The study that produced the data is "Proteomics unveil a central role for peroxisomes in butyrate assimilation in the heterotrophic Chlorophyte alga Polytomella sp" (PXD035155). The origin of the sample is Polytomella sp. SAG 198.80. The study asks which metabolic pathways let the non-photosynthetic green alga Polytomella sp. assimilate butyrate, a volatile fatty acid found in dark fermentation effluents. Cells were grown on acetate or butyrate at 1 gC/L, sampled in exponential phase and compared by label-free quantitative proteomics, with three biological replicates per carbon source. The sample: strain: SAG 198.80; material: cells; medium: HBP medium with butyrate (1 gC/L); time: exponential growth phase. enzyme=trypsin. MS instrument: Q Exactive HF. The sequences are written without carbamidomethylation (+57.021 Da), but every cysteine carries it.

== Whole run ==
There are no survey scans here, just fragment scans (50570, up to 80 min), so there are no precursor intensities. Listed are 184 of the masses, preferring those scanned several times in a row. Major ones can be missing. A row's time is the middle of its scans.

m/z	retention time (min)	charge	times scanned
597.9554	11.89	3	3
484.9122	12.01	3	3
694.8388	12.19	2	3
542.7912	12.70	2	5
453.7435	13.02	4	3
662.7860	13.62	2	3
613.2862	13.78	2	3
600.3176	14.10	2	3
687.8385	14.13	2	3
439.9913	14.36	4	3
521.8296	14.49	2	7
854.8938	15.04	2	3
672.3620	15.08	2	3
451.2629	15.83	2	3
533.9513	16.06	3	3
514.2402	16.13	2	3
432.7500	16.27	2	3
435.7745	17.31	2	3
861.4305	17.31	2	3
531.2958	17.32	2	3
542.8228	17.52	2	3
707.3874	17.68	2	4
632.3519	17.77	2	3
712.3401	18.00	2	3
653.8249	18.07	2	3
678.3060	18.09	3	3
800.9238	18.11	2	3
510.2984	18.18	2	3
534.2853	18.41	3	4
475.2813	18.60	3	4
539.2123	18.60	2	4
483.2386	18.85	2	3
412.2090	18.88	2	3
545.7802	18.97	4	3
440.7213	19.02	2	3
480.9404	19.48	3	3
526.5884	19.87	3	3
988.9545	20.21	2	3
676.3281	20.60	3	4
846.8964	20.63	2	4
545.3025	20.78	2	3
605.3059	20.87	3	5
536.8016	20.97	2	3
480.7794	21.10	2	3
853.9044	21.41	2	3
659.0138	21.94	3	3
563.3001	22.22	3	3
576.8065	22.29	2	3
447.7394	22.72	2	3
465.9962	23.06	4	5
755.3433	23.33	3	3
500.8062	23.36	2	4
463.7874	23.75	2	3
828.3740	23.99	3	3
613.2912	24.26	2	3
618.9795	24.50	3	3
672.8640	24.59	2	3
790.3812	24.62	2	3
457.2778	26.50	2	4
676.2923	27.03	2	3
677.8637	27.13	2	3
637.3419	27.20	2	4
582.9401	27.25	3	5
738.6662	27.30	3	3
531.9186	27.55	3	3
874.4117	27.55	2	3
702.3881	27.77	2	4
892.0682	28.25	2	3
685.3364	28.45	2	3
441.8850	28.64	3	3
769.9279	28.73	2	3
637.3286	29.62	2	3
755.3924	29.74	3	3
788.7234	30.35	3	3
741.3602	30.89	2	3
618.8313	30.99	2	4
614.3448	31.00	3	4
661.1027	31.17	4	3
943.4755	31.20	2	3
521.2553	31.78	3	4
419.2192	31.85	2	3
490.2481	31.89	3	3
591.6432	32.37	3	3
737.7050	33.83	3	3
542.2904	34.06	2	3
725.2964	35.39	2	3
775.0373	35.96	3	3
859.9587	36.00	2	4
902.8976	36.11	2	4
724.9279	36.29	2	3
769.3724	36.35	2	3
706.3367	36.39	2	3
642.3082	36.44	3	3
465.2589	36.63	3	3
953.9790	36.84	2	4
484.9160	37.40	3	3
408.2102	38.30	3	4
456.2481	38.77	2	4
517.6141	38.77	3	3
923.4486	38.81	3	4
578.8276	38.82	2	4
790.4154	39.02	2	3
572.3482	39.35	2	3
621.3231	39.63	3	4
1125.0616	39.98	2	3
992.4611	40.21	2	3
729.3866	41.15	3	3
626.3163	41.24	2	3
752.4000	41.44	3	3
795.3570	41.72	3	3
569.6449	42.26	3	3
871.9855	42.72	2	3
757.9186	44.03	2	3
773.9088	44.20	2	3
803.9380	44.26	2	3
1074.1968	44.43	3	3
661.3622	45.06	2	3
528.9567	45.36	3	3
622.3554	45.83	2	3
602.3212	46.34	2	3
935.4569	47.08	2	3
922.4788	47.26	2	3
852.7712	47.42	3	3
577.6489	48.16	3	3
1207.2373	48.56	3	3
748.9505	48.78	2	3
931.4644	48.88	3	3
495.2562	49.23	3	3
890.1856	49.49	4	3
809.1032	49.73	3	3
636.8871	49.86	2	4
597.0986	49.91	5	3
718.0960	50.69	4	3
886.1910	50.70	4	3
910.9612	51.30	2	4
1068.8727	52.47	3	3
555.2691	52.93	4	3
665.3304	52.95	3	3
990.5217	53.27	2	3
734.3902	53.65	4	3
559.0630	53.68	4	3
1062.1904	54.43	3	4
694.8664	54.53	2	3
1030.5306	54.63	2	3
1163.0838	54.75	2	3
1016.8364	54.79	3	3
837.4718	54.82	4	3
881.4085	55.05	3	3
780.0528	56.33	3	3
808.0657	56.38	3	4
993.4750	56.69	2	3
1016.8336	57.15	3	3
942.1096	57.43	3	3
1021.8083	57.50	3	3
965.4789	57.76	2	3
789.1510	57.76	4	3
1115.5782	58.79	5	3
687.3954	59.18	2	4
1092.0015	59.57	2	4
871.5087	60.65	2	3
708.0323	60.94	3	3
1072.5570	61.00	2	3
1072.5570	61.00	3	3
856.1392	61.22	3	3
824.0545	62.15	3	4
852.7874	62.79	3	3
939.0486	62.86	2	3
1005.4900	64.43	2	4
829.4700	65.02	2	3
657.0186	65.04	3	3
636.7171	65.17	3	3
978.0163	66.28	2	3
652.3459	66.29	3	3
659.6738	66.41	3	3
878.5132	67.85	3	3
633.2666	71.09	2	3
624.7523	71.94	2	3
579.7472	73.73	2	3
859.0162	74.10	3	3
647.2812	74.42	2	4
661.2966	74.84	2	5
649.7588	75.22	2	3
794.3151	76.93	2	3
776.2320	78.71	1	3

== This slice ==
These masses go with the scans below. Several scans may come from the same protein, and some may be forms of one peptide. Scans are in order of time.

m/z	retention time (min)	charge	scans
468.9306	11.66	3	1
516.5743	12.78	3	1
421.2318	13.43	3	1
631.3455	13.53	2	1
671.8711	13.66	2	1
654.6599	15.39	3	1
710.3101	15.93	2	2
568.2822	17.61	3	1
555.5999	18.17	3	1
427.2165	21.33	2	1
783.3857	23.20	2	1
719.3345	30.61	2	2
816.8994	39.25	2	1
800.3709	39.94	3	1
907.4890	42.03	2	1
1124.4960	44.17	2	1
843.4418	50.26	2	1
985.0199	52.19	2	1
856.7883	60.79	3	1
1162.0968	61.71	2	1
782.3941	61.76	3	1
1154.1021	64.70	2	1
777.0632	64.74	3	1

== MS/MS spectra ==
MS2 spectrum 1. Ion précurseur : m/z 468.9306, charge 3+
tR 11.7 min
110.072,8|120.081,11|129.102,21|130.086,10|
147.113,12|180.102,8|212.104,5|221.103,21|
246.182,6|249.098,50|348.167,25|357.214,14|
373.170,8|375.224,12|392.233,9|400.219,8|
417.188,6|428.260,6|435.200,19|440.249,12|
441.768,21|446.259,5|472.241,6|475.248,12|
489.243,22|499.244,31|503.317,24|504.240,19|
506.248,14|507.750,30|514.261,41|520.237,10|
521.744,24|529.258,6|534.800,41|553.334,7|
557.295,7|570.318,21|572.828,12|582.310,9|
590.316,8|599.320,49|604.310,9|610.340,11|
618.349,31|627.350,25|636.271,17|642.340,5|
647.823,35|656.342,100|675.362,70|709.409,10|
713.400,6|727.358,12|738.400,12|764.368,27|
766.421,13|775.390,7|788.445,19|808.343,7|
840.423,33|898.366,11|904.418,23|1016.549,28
Interpretation: LM(+15.99)KDILGDKVEK (very strong)
Peak assignments: y6+ = 675.362, b5-H2O+ = 599.320, y5+ = 618.349, y9+ = 1016.549, y4+ = 503.317, y1-H2O+ = 129.102, y7+ = 788.445, b4+ = 504.240, y3-H2O+ = 357.214, y10++ = 572.828, y1+ = 147.113, y3+ = 375.224, b4-CH4SO+ = 440.249, y1-NH3+ = 130.086, internal GDKV = 400.219, b5-CH4SO+ = 553.334, b6-NH3+ = 713.400

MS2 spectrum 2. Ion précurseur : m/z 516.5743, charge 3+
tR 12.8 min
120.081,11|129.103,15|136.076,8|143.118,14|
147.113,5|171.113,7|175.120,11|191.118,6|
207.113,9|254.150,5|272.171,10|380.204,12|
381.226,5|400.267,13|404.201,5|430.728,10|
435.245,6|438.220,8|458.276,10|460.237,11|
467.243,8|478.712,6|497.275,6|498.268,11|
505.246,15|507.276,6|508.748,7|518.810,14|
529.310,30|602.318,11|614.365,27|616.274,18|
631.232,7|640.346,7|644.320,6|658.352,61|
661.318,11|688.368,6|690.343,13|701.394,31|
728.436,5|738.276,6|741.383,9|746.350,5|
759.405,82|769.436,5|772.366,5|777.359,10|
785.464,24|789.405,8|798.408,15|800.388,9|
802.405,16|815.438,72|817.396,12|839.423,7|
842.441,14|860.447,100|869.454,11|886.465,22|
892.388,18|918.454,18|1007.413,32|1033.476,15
Interpretation: EGLQLDDDEEEKK (strong)
Peak assignments: y8+ = 1007.413, y7+ = 892.388, y10-NH3++ = 616.274, y1-H2O+ = 129.103, y6+ = 777.359, y5-H2O+ = 644.320, y1+ = 147.113

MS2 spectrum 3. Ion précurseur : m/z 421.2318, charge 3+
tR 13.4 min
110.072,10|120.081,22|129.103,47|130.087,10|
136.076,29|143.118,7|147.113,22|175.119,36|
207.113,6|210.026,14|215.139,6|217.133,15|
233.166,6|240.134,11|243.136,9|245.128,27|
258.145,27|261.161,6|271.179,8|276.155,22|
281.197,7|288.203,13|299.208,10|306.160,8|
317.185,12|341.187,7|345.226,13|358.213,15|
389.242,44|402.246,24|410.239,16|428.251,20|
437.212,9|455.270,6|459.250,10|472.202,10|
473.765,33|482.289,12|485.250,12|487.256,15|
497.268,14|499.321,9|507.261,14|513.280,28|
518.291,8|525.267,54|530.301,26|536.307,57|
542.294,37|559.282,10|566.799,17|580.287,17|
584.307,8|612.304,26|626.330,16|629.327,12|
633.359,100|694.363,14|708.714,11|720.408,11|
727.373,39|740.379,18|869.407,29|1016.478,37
Interpretation: KAVENSPFLEK (very strong)
Peak assignments: y5+ = 633.359, y4+ = 536.307, b5-NH3+ = 525.267, y1-H2O+ = 129.103, y3+ = 389.242, b5+ = 542.294, y2-H2O+ = 258.145, internal PF = 245.128, b6-NH3+ = 612.304, imm F = 120.081, y2+ = 276.155, y1+ = 147.113, b4+ = 428.251, b4-H2O+ = 410.239, internal PF-CO = 217.133, internal PFL = 358.213, internal PFLE = 487.256, b6+ = 629.327, y5++ = 317.185, y1-NH3+ = 130.087, b3+ = 299.208, internal LE = 243.136, b6-H2O++ = 306.160, b3-H2O+ = 281.197, internal FL-CO = 233.166, internal LE-CO = 215.139, internal FL = 261.161

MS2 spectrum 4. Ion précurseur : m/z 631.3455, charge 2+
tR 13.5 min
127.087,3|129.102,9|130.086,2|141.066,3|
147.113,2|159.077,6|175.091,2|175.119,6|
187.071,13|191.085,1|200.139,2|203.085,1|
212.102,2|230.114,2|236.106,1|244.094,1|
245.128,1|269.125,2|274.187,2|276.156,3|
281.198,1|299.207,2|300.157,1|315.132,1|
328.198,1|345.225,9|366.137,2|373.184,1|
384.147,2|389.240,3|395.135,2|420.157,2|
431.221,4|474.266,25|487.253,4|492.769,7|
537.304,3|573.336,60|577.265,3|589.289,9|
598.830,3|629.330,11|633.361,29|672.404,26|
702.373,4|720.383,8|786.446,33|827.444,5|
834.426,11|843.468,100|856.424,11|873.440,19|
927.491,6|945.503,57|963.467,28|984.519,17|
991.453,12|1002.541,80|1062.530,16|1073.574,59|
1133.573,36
The same neutral mass as scan 3, in a different charge state and at about the same time. The peaks in common include that scan's b3+, b6+, y1+, y2+, y3+ and y5+.
Interpretation: KAVENSPFLEK (very strong)
Peak assignments: y10+ = 1133.573, y5+ = 633.361, y8+ = 963.467, b8+ = 873.440, y9+ = 1062.530, b6+ = 629.330, b8-NH3+ = 856.424, y7+ = 834.426, y1-H2O+ = 129.102, y6+ = 720.383, y6-H2O+ = 702.373, internal PFLE = 487.253, y2+ = 276.156, y3+ = 389.240, y1+ = 147.113, y1-NH3+ = 130.086, b2+ = 200.139, b3+ = 299.207, internal AVE = 300.157, b3-H2O+ = 281.198

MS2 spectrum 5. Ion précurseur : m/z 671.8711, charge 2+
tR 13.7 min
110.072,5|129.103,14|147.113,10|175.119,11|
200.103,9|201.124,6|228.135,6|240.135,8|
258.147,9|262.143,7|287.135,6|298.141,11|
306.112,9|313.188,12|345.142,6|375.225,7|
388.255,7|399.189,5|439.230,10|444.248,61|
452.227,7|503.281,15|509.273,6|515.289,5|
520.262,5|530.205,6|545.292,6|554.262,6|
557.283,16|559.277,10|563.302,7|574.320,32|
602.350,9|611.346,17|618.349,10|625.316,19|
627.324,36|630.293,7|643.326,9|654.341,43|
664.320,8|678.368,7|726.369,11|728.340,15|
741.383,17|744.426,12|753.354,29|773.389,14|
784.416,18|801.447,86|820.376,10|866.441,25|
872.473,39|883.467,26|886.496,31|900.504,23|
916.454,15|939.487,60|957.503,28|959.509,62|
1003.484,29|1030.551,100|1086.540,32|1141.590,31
Interpretation: IAQASAQVADLQK (very strong)
Peak assignments: y10+ = 1030.551, y7+ = 801.447, y9+ = 959.509, y5+ = 574.320, y11-NH3+ = 1141.590, y7-NH3+ = 784.416, y4+ = 503.281, y1-H2O+ = 129.103, b3+ = 313.188, y1+ = 147.113, y2-NH3+ = 258.147, y3+ = 388.255, internal QAS = 287.135

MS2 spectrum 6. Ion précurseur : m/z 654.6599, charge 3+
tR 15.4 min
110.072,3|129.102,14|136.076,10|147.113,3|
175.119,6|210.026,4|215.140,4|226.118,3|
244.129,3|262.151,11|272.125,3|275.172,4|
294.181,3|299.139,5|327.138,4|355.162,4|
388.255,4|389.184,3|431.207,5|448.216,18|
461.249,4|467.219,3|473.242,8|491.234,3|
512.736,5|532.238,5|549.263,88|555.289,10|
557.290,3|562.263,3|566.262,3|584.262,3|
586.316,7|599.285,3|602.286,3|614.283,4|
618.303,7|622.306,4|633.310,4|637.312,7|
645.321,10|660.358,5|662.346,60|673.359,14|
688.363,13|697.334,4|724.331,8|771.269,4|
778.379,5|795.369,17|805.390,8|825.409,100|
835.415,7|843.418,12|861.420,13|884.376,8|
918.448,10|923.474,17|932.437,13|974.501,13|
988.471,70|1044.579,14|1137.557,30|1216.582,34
Interpretation: MKETQKDIYYITGESR (very strong)
Peak assignments: y7+ = 825.409, y5+ = 549.263, y8+ = 988.471, y6+ = 662.346, y10+ = 1216.582, b9+ = 1137.557, y4+ = 448.216, b7+ = 861.420, b8+ = 974.501, y2+ = 262.151, y6-NH3+ = 645.321, imm Y = 136.076, y1+ = 175.119, y5-NH3+ = 532.238, b7++ = 431.207, internal IT = 215.140, internal KD = 244.129, b3+ = 389.184

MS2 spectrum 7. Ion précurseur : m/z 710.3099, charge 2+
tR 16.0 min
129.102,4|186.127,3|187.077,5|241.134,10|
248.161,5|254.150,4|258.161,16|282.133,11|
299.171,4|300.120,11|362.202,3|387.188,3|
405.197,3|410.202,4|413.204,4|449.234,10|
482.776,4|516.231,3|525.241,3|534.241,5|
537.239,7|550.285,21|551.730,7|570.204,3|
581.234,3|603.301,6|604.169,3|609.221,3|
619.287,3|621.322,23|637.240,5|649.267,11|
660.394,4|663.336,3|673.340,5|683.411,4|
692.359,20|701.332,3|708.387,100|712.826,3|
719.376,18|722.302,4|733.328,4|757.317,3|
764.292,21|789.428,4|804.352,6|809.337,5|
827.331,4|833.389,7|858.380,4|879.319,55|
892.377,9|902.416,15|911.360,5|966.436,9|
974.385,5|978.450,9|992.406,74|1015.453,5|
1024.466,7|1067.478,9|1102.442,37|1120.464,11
Compared with scan 2, the neutral mass is about 128.10 Da lighter. Moved by the same mass: scan 2's y6+ to 649.267 (y5+ here), y7+ to 764.292 (y6+ here), y8+ to 879.319 (y7+ here).
Interpretation: EGLQLDDDEEEK (very strong)
Peak assignments: y8+ = 992.406, y7+ = 879.319, y9-H2O+ = 1102.442, y6+ = 764.292, y9+ = 1120.464, y5+ = 649.267, y9-H2O++ = 551.730, y4+ = 534.241, y8-H2O+ = 974.385, b4-H2O+ = 410.202, internal GLQ = 299.171, y1-H2O+ = 129.102, y3-H2O+ = 387.188, y4-H2O+ = 516.231, y3+ = 405.197

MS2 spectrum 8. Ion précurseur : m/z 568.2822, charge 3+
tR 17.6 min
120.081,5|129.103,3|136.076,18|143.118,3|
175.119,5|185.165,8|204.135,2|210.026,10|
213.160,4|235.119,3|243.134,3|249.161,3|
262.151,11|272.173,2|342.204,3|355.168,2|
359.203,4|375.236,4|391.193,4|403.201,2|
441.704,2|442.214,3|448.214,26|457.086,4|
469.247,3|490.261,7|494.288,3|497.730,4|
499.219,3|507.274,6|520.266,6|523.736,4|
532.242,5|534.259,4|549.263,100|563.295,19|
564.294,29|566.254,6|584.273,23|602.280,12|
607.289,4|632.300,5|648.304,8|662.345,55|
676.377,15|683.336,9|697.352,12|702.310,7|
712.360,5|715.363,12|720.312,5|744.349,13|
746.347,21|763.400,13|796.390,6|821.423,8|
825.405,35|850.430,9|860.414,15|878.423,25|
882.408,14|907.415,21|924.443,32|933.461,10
Compared with scan 6, the neutral mass is about 259.13 Da lighter. Shared peaks include that scan's y1+, y2+, y4+, y5+, y6+ and y7+. Moved by the same mass: scan 6's b7+ to 602.280 (b5+ here), b8+ to 715.363 (b6+ here), b9+ to 878.423 (b7+ here).
Interpretation: ETQKDIYYITGESR (very strong)
Peak assignments: y5+ = 549.263, y6+ = 662.345, y7+ = 825.405, y4+ = 448.214, b7+ = 878.423, b5-H2O+ = 584.273, imm Y = 136.076, b7-H2O+ = 860.414, b6+ = 715.363, b5+ = 602.280, b6-H2O+ = 697.352, y2+ = 262.151, a7+ = 850.430, b11-NH3++ = 648.304, y1+ = 175.119, y5-NH3+ = 532.242, y3+ = 391.193, b4-H2O+ = 469.247

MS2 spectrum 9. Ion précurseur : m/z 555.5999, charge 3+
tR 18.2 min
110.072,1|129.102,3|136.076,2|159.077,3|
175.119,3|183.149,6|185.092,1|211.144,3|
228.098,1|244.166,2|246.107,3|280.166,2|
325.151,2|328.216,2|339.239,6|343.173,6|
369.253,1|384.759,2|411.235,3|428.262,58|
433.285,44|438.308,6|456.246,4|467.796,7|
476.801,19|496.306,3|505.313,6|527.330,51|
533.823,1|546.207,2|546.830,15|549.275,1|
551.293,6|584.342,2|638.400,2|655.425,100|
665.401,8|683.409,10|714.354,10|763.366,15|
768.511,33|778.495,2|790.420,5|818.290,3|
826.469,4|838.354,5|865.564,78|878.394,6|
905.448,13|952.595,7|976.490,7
Interpretation: GVHPSACELYYVNR (strong)
Peak assignments: y5+ = 714.354, y4+ = 551.293, b8+ = 838.354, a2+ = 129.102, y1+ = 175.119, imm Y = 136.076, imm H = 110.072, b6+ = 549.275

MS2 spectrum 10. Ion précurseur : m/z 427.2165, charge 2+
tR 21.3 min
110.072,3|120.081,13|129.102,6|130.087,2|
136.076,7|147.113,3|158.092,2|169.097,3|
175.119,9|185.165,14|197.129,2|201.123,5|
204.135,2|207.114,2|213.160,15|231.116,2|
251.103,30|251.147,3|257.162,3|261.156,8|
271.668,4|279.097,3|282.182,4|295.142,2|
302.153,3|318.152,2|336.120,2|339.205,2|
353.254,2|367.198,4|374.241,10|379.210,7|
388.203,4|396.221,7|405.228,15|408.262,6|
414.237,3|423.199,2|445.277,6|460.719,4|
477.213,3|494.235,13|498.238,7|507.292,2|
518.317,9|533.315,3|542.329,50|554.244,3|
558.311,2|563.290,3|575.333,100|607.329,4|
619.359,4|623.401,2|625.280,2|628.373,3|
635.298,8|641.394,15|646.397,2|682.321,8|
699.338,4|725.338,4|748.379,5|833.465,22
Interpretation: DYGIMVR (strong)
Peak assignments: y5+ = 575.333, a2+ = 251.103, y3+ = 405.228, y4+ = 518.317, y1+ = 175.119, imm Y = 136.076, y3-NH3+ = 388.203, internal GIM = 302.153, b2+ = 279.097, y4-NH3++ = 251.147, y2-NH3+ = 257.162, y5-NH3+ = 558.311, b3+ = 336.120, y1-NH3+ = 158.092
Apparently also in the isolation window: GSFAGDLHMYGK/3 at m/z 428.20, with y1+ = 147.113, y2+ = 204.135, y3+ = 367.198, y4+ = 498.238, y5+ = 635.298, y6+ = 748.379

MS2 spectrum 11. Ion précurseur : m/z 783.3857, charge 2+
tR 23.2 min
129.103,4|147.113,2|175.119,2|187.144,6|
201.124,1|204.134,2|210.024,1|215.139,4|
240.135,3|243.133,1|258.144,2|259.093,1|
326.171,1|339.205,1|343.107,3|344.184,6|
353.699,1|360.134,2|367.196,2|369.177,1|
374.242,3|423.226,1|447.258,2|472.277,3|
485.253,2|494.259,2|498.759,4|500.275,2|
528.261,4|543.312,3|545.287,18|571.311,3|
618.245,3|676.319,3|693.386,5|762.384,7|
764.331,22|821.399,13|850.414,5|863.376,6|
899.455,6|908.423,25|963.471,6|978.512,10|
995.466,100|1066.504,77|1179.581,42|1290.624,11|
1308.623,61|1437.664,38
Interpretation: KEELASSFEPLCR (very strong)
Peak assignments: y8+ = 995.466, y9+ = 1066.504, y11+ = 1308.623, y10+ = 1179.581, y12+ = 1437.664, y7+ = 908.423, y4+ = 545.287, y6+ = 821.399, y11-H2O+ = 1290.624, y4-NH3+ = 528.261, internal EL-CO = 215.139, a5+ = 543.312, b5+ = 571.311, b2-H2O+ = 240.135, a4+ = 472.277, y1+ = 175.119, b2+ = 258.144, b4+ = 500.275, b3-H2O+ = 369.177, internal EE = 259.093, internal EL = 243.133

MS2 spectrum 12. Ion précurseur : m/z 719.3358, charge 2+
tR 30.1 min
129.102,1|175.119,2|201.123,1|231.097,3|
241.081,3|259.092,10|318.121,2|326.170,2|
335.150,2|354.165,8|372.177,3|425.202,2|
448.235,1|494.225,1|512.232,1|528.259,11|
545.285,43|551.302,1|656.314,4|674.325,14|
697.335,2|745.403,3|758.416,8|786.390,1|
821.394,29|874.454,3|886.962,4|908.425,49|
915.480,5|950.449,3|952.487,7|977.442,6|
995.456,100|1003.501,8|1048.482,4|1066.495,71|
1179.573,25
Relative to scan 11, this peptide measures about 128.10 Da lighter. The peaks in common include that scan's y1+, y4+, y6+, y7+, y8+, y9+ and y10+. Shifted by that mass: that scan's b4+ to 372.177 (b3+ here).
Interpretation: EELASSFEPLCR (very strong)
Peak assignments: y8+ = 995.456, y9+ = 1066.495, y7+ = 908.425, y4+ = 545.285, y6+ = 821.394, y10+ = 1179.573, y5+ = 674.325, y4-NH3+ = 528.259, b2+ = 259.092, b3-H2O+ = 354.165, y8-H2O+ = 977.442, y5-H2O+ = 656.314, y9-H2O+ = 1048.482, b3+ = 372.177, a2+ = 231.097, b2-H2O+ = 241.081, y1+ = 175.119, b4-H2O+ = 425.202, y2+ = 335.150, y2-NH3+ = 318.121, y3+ = 448.235, b5-H2O+ = 512.232

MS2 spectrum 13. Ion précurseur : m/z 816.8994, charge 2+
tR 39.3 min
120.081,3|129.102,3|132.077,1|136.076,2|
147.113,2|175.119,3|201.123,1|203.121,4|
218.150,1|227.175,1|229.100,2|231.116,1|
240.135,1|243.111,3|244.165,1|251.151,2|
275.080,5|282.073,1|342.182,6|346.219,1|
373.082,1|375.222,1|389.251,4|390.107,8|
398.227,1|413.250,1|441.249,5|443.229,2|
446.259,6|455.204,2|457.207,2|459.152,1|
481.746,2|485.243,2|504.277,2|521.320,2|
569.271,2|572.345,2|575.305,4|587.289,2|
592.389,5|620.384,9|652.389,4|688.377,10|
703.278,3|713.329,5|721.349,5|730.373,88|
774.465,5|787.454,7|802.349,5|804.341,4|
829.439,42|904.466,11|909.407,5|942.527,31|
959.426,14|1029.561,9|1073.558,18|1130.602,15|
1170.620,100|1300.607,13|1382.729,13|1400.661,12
Interpretation: NCDLTNQVLEAVEK (strong)
Peak assignments: y10+ = 1130.602, y6+ = 688.377, y9+ = 1029.561, b3+ = 390.107, y7+ = 787.454, y4+ = 446.259, b2+ = 275.080, y5+ = 575.305, y1-H2O+ = 129.102, y1+ = 147.113, b3-NH3+ = 373.082, y3+ = 375.222
Apparently also in the isolation window: VMDDPMLVPEDITR/2 at m/z 815.89, with y1+ = 175.119, b2+ = 231.116, y3+ = 389.251, y4+ = 504.277, y6+ = 730.373, b7+ = 802.349, y7+ = 829.439, y8+ = 942.527, y9+ = 1073.558, y10+ = 1170.620, y12+ = 1400.661

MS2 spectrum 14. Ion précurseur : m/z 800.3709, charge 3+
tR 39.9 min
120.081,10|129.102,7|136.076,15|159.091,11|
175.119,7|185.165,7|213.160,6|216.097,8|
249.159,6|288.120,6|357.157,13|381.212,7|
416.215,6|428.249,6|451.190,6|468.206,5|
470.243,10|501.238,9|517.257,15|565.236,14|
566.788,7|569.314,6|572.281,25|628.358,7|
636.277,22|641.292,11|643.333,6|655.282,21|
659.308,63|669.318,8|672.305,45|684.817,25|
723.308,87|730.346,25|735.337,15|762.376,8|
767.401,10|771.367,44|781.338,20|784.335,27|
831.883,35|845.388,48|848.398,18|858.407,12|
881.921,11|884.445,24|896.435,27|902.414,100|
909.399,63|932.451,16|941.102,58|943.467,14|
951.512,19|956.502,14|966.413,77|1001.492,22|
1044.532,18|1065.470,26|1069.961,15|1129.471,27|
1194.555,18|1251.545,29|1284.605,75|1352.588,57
Interpretation: IVDSPCVLVTGEYGWSANM(+15.99)ER (very strong)
Peak assignments: y8-CH4SO+ = 902.414, y6+ = 723.308, y8+ = 966.413, y6-CH4SO+ = 659.308, y7+ = 909.399, y12-CH4SO+ = 1352.588, y7-CH4SO+ = 845.388, b6+ = 672.305, b7+ = 771.367, y11-CH4SO+ = 1251.545, y9+ = 1129.471, y9-CH4SO+ = 1065.470, y5-CH4SO+ = 572.281, b8+ = 884.445, y5+ = 636.277, imm Y = 136.076, y4+ = 565.236, internal PCV = 357.157, imm W = 159.091, internal PCVL = 470.243, y4-CH4SO+ = 501.238, a2+ = 185.165, y1+ = 175.119, y3+ = 451.190, b2+ = 213.160, internal PCVLV = 569.314, internal TGE = 288.120

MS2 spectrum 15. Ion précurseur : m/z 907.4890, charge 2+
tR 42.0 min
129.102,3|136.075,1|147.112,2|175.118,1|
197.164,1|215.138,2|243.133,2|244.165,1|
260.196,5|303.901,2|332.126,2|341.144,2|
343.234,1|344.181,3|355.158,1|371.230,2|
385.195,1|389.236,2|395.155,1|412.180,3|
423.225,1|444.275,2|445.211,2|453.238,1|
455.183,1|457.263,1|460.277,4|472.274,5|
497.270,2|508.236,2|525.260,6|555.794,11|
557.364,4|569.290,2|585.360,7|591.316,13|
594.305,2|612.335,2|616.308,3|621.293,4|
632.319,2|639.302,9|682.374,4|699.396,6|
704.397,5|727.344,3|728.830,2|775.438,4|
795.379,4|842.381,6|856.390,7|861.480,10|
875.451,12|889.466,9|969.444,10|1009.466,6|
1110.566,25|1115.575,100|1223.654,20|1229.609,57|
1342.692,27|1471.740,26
Interpretation: KTLEINPENAIMAELK (very strong)
Peak assignments: y10+ = 1115.575, y11+ = 1229.609, y12+ = 1342.692, y13+ = 1471.740, b10+ = 1110.566, b11+ = 1223.654, y5+ = 591.316, b10++ = 555.794, y8+ = 889.466, b5+ = 585.360, b6+ = 699.396, y6+ = 704.397, b4+ = 472.274, y2+ = 260.196, y4+ = 460.277, y7+ = 775.438, b6-NH3+ = 682.374, a5+ = 557.364, y1-H2O+ = 129.102, internal PENA = 412.180, internal TLE = 344.181, y3-H2O+ = 371.230, internal TL = 215.138, internal MAE = 332.126, b11++ = 612.335, y1+ = 147.112, internal IMAE = 445.211, internal NPE = 341.144, y3+ = 389.236, internal LE = 243.133, internal TLEI = 457.263, b3+ = 343.234

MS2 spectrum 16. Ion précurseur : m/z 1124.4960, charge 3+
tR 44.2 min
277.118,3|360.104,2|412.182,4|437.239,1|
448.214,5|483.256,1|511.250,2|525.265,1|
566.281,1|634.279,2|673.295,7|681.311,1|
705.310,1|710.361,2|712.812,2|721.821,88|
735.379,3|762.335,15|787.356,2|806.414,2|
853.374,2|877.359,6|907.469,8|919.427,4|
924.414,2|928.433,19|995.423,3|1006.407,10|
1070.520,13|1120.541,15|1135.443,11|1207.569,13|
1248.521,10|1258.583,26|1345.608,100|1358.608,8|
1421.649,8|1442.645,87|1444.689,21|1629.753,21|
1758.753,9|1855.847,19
Interpretation: LGLSIDEDEEGEAVDEDLPPLEEDGAADEGSR (strong)
Peak assignments: y14++ = 721.821, y14+ = 1442.645, y8+ = 762.335, y11+ = 1135.443, y12+ = 1248.521, y10+ = 1006.407, b13+ = 1358.608, y13++ = 673.295, y9+ = 877.359, y4+ = 448.214, y14-H2O++ = 712.812, y6+ = 634.279, internal DED = 360.104, b7-H2O+ = 710.361, internal PPLEED = 681.311, internal PPLE = 437.239, y7+ = 705.310, internal PPLEE = 566.281

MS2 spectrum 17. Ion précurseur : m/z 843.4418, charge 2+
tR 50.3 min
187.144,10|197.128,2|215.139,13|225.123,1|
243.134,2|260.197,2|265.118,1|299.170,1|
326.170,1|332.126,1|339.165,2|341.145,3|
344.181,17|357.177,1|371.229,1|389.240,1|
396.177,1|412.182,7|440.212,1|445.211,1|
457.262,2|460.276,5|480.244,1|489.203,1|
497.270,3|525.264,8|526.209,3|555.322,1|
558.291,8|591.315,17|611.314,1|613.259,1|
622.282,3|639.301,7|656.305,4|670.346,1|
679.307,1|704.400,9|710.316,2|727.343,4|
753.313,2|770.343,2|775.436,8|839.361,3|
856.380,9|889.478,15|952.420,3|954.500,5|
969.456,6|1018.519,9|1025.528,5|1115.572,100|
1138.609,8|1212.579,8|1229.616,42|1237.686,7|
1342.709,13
Relative to scan 15, this peptide measures about 128.09 Da lighter. The peaks in common include scan 15's y4+, y5+, y6+, y7+, y8+, y10+, y11+ and y12+. Shifted by that mass: that scan's b3+ to 215.139 (b2+ here), b4+ to 344.181 (b3+ here), b5+ to 457.262 (b4+ here).
Interpretation: TLEINPENAIMAELK (very strong)
Peak assignments: y10+ = 1115.572, y11+ = 1229.616, b3+ = 344.181, y5+ = 591.315, y8+ = 889.478, b2+ = 215.139, y12+ = 1342.709, a2+ = 187.144, y6+ = 704.400, y9+ = 1018.519, y7+ = 775.436, internal PENAI = 525.264, y10++ = 558.291, internal PENA = 412.182, y4+ = 460.276, internal PENAIM = 656.305, internal NPE = 341.145, b4+ = 457.262, internal LE = 243.134, y2+ = 260.197, internal EIN-H2O = 339.165, b2-H2O+ = 197.128, y3+ = 389.240, internal EIN = 357.177, y3-H2O+ = 371.229, internal MAE = 332.126, internal LE-H2O = 225.123, internal IMAE = 445.211, internal NAI = 299.170, b3-H2O+ = 326.170

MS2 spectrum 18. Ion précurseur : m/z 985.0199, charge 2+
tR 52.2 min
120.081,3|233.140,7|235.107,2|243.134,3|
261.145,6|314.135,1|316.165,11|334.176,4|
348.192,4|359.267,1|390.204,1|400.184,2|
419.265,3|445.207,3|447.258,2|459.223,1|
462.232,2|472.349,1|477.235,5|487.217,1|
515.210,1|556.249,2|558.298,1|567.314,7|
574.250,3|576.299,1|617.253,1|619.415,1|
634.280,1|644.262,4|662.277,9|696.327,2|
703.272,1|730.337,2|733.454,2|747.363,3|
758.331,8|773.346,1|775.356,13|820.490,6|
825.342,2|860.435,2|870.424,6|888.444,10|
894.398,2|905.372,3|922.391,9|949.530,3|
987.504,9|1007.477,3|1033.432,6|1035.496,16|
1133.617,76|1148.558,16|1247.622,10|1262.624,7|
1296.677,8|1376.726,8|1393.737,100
Interpretation: VSFLEPYPSESNFILVK (very strong)
Peak assignments: y12+ = 1393.737, y10+ = 1133.617, b3-H2O+ = 316.165, internal PSESNF = 662.277, y11+ = 1296.677, y12-NH3+ = 1376.726, y10++ = 567.314, y7+ = 820.490, internal SFLE = 477.235, b3+ = 334.176, internal SFL = 348.192, internal PYPSE = 574.250, imm F = 120.081, a4+ = 419.265, y8+ = 949.530, internal PYPS = 445.207, internal LE = 243.134, internal SF = 235.107, internal SNFI = 462.232, y6+ = 733.454, b4+ = 447.258, y3+ = 359.267, b5+ = 576.299, y4+ = 472.349, y5+ = 619.415, internal PSESN = 515.210, internal FLE = 390.204, internal EPYP = 487.217, internal PSE = 314.135, b5-H2O+ = 558.298

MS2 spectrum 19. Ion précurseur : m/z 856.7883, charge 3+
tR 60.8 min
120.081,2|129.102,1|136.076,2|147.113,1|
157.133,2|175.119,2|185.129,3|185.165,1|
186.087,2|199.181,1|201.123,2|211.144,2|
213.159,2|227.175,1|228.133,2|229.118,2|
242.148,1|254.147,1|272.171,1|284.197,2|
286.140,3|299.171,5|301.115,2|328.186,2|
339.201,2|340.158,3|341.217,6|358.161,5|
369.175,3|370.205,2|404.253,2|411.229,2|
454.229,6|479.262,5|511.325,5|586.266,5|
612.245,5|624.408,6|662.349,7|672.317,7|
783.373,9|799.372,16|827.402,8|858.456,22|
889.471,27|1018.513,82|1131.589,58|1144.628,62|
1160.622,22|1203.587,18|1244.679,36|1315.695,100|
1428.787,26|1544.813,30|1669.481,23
Interpretation: LANAQGDILEDIALIENLEETKR (strong)
Peak assignments: y8+ = 1018.513, y9+ = 1131.589, y10+ = 1244.679, y7+ = 889.471, y12+ = 1428.787, y5+ = 662.349, b3+ = 299.171, internal LED = 358.161, internal GDI = 286.140, b2+ = 185.129, b4+ = 370.205, internal QGD = 301.115, a2+ = 157.133, y1+ = 175.119

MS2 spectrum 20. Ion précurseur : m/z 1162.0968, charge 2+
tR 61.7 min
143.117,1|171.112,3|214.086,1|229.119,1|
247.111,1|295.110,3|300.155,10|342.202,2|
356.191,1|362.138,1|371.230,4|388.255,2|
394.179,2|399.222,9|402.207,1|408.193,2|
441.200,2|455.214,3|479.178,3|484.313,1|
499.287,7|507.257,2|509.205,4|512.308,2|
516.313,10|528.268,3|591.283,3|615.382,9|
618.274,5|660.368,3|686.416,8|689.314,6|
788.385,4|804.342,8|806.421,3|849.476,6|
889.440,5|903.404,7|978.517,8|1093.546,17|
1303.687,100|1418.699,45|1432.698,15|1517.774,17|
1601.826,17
Interpretation: GLEVLFM(+15.99)VDPIDEYAVQQLK (very strong)
Peak assignments: y11+ = 1303.687, y12+ = 1418.699, y9+ = 1093.546, y13+ = 1517.774, b3+ = 300.155, y4+ = 516.313, y5+ = 615.382, b4+ = 399.222, y8+ = 978.517, y6+ = 686.416, y4-NH3+ = 499.287, y7+ = 849.476, internal PIDEYA = 689.314, internal PIDEY = 618.274, internal FM(+15.99)VD = 509.205, y3-NH3+ = 371.230, b7+ = 806.421, internal PIDE = 455.214, internal FM(+15.99) = 295.110, b2+ = 171.112, internal DEYA = 479.178, y3+ = 388.255, internal DPID = 441.200, internal LFM(+15.99) = 408.193, b5+ = 512.308, internal FM(+15.99)V = 394.179, internal LEV = 342.202, a5+ = 484.313, a2+ = 143.117, internal M(+15.99)V = 247.111, internal M(+15.99)VD = 362.138, internal EV = 229.119, internal VQQ = 356.191

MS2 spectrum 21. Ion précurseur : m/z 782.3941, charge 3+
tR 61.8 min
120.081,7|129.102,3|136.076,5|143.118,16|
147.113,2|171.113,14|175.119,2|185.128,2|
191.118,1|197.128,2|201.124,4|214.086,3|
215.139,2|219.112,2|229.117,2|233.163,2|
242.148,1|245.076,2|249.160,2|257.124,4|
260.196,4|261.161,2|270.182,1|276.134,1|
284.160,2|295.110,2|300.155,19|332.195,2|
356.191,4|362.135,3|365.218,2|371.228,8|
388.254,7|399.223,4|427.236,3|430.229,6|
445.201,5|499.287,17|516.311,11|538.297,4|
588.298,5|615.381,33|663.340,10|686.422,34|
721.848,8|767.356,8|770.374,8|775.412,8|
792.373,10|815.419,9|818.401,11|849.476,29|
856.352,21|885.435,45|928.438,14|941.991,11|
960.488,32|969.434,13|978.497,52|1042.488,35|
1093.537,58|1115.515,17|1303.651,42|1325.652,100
Compared with scan 20, this peptide measures about 21.98 Da heavier. Shared peaks include scan 20's b2+, b3+, b4+, y3+, y4+, y5+, y6+ and y7+. Shifted by that mass: that scan's y9+ to 1115.515, y11+ to 1325.652.
Interpretation: GLEVLFM(+15.99)VDPIDEYAVQQLK + a sodium ion in place of a proton (+21.982 Da) (site open) (strong)
Peak assignments: y11+ = 1325.652, b12-CH4SO+ = 1303.651, y6+ = 686.422, y5+ = 615.381, y7+ = 849.476, b3+ = 300.155, y9+ = 1115.515, y4-NH3+ = 499.287, a2+ = 143.118, b2+ = 171.113, y4+ = 516.311, y11++ = 663.340, y3-NH3+ = 371.228, y13++ = 770.374, y3+ = 388.254, imm F = 120.081, imm Y = 136.076, internal VQQ = 356.191, internal EV-CO = 201.124, b4+ = 399.223, internal QQ = 257.124, y2+ = 260.196, internal M(+15.99)VD = 362.135, y1-H2O+ = 129.102, y1+ = 147.113, internal FM(+15.99) = 295.110, internal EV = 229.117, internal LF-CO = 233.163, internal LF = 261.161, internal QL = 242.148

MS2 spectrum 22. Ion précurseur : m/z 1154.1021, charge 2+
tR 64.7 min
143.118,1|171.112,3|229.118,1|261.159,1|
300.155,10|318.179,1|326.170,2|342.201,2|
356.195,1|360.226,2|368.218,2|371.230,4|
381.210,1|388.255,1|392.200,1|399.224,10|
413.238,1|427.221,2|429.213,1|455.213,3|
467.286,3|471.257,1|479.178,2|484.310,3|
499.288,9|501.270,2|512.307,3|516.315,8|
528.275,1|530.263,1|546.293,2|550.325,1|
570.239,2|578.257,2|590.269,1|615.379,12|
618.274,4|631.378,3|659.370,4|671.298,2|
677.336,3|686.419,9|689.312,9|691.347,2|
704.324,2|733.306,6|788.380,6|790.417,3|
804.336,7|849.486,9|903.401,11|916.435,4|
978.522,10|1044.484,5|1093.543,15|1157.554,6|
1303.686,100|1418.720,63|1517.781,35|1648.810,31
Relative to scan 20, this peptide measures about 15.99 Da lighter. The peaks in common include scan 20's y5+, y6+, y7+, y8+, y9+, y11+, y12+ and y13+. Moved by the same mass: that scan's b7+ to 790.417.
Interpretation: GLEVLFMVDPIDEYAVQQLK (very strong)
Peak assignments: y11+ = 1303.686, y12+ = 1418.720, y13+ = 1517.781, y14+ = 1648.810, y9+ = 1093.543, y5+ = 615.379, b3+ = 300.155, y8+ = 978.522, b4+ = 399.224, internal PIDEYA = 689.312, y6+ = 686.419, y4-NH3+ = 499.288, y7+ = 849.486, y4+ = 516.315, internal PIDEY = 618.274, y3-NH3+ = 371.230, b6+ = 659.370, b5+ = 512.307, b7+ = 790.417, a5+ = 484.310, internal PIDE = 455.213, a6+ = 631.378, b2+ = 171.112, internal DEYA = 479.178, internal VLF = 360.226, internal DPI = 326.170, internal LEV = 342.201, internal LF = 261.159, b4-H2O+ = 381.210, internal LFM = 392.200, y3+ = 388.255, internal EV = 229.118, internal VQQ = 356.195, a2+ = 143.118

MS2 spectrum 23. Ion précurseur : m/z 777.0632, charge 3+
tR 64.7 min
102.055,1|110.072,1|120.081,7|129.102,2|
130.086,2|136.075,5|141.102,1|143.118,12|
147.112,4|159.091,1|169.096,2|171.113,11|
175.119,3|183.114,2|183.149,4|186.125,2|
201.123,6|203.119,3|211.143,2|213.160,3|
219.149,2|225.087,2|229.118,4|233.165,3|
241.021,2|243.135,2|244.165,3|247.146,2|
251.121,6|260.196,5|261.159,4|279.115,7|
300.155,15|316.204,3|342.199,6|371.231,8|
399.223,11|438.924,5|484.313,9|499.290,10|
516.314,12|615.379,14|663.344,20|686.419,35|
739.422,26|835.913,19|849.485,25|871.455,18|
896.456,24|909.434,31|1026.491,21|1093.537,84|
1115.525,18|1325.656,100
Against scan 21, this peptide measures about 15.99 Da lighter. Recurring here: that scan's y2+, y4+, y5+, y6+, y7+, y9+, y11+ and y11++.
Interpretation: GLEVLFMVDPIDEYAVQQLK plus a sodium ion in place of a proton (+21.982 Da), site not determined (strong)
Peak assignments: y11+ = 1325.656, y6+ = 686.419, y15++ = 909.434, y7+ = 849.485, y11++ = 663.344, y14++ = 835.913, y9+ = 1115.525, b3+ = 300.155, y5+ = 615.379, y4+ = 516.314, a2+ = 143.118, b2+ = 171.113, b4+ = 399.223, y4-NH3+ = 499.290, y3-NH3+ = 371.231, internal FM = 279.115, imm F = 120.081, internal FM-CO = 251.121, internal EV-CO = 201.123, internal LEV = 342.199, y2+ = 260.196, imm Y = 136.075, internal LF = 261.159, y1+ = 147.112, internal EV = 229.118, internal PI-CO = 183.149, internal VL = 213.160, internal LF-CO = 233.165, internal PI = 211.143, y1-H2O+ = 129.102, y1-NH3+ = 130.086, internal LE = 243.135, imm E = 102.055

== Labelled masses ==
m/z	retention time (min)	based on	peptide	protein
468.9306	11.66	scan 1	LM(+15.99)KDILGDKVEK	Histidine kinase/HSP90-like ATPase domain-containing protein (A0A7S0YC02)
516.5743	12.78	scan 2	EGLQLDDDEEEKK	Histidine kinase/HSP90-like ATPase domain-containing protein (A0A7S0YC02)
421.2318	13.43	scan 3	KAVENSPFLEK	Histidine kinase/HSP90-like ATPase domain-containing protein (A0A7S0YC02)
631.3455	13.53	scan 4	KAVENSPFLEK	Histidine kinase/HSP90-like ATPase domain-containing protein (A0A7S0YC02)
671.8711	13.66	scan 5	IAQASAQVADLQK	Uncharacterized protein (A0A7S0YRN1)
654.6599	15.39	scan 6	MKETQKDIYYITGESR	Histidine kinase/HSP90-like ATPase domain-containing protein (A0A7S0YC02)
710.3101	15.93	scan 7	EGLQLDDDEEEK	Histidine kinase/HSP90-like ATPase domain-containing protein (A0A7S0YC02)
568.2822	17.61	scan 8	ETQKDIYYITGESR	Histidine kinase/HSP90-like ATPase domain-containing protein (A0A7S0YC02)
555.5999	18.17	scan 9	GVHPSACELYYVNR	RNA cytidine acetyltransferase (A0A7S0VSC8)
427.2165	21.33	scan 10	DYGIMVR	histidinol-phosphate transaminase (A0A7S0V7D7)
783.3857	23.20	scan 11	KEELASSFEPLCR	Histidine kinase/HSP90-like ATPase domain-containing protein (A0A7S0YC02)
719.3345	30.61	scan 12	EELASSFEPLCR	Histidine kinase/HSP90-like ATPase domain-containing protein (A0A7S0YC02)
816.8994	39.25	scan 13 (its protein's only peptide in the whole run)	NCDLTNQVLEAVEK	Cilia- and flagella-associated protein 36 (A0A7S0YAG3) (rests on one peptide)
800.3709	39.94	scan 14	IVDSPCVLVTGEYGWSANM(+15.99)ER	Histidine kinase/HSP90-like ATPase domain-containing protein (A0A7S0YC02)
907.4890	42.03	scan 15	KTLEINPENAIMAELK	Histidine kinase/HSP90-like ATPase domain-containing protein (A0A7S0YC02)
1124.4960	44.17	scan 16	LGLSIDEDEEGEAVDEDLPPLEEDGAADEGSR	Histidine kinase/HSP90-like ATPase domain-containing protein (A0A7S0YC02)
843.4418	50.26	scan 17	TLEINPENAIMAELK	Histidine kinase/HSP90-like ATPase domain-containing protein (A0A7S0YC02)
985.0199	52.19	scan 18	VSFLEPYPSESNFILVK	histidinol-phosphate transaminase (A0A7S0V7D7)
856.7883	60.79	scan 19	LANAQGDILEDIALIENLEETKR	Uncharacterized protein (A0A7S0YRN1)
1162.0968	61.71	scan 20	GLEVLFM(+15.99)VDPIDEYAVQQLK	Histidine kinase/HSP90-like ATPase domain-containing protein (A0A7S0YC02)
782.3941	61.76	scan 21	GLEVLFM(+15.99)VDPIDEYAVQQLK with a sodium ion in place of a proton (+21.982 Da); the site is not settled	Histidine kinase/HSP90-like ATPase domain-containing protein (A0A7S0YC02)
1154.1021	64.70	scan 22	GLEVLFMVDPIDEYAVQQLK	Histidine kinase/HSP90-like ATPase domain-containing protein (A0A7S0YC02)
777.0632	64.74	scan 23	GLEVLFMVDPIDEYAVQQLK + a sodium ion in place of a proton (+21.982 Da) (site open)	Histidine kinase/HSP90-like ATPase domain-containing protein (A0A7S0YC02)

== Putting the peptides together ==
- Scans 1, 2, 3, 4, 6, 7, 8, 11, 12, 14, 15, 16, 17, 20, 21, 22 and 23: 13 peptides of Histidine kinase/HSP90-like ATPase domain-containing protein (PPAR00522_LOCUS4329, A0A7S0YC02, Polytomella parva). These scans cover residues 453-479, 484-503, 516-528, 530-554, 561-581, 601-616 and 663-694 of its 699 residues.
- Scans 5 and 19: 2 peptides of Uncharacterized protein (PPAR00522_LOCUS20518, A0A7S0YRN1, Polytomella parva). These scans cover residues 1167-1179 and 1721-1743 of its 2604 residues.
- Scans 10 and 18: 2 peptides of histidinol-phosphate transaminase (PPAR00522_LOCUS14040, A0A7S0V7D7, Polytomella parva). These scans cover residues 337-353 and 370-376 of its 413 residues.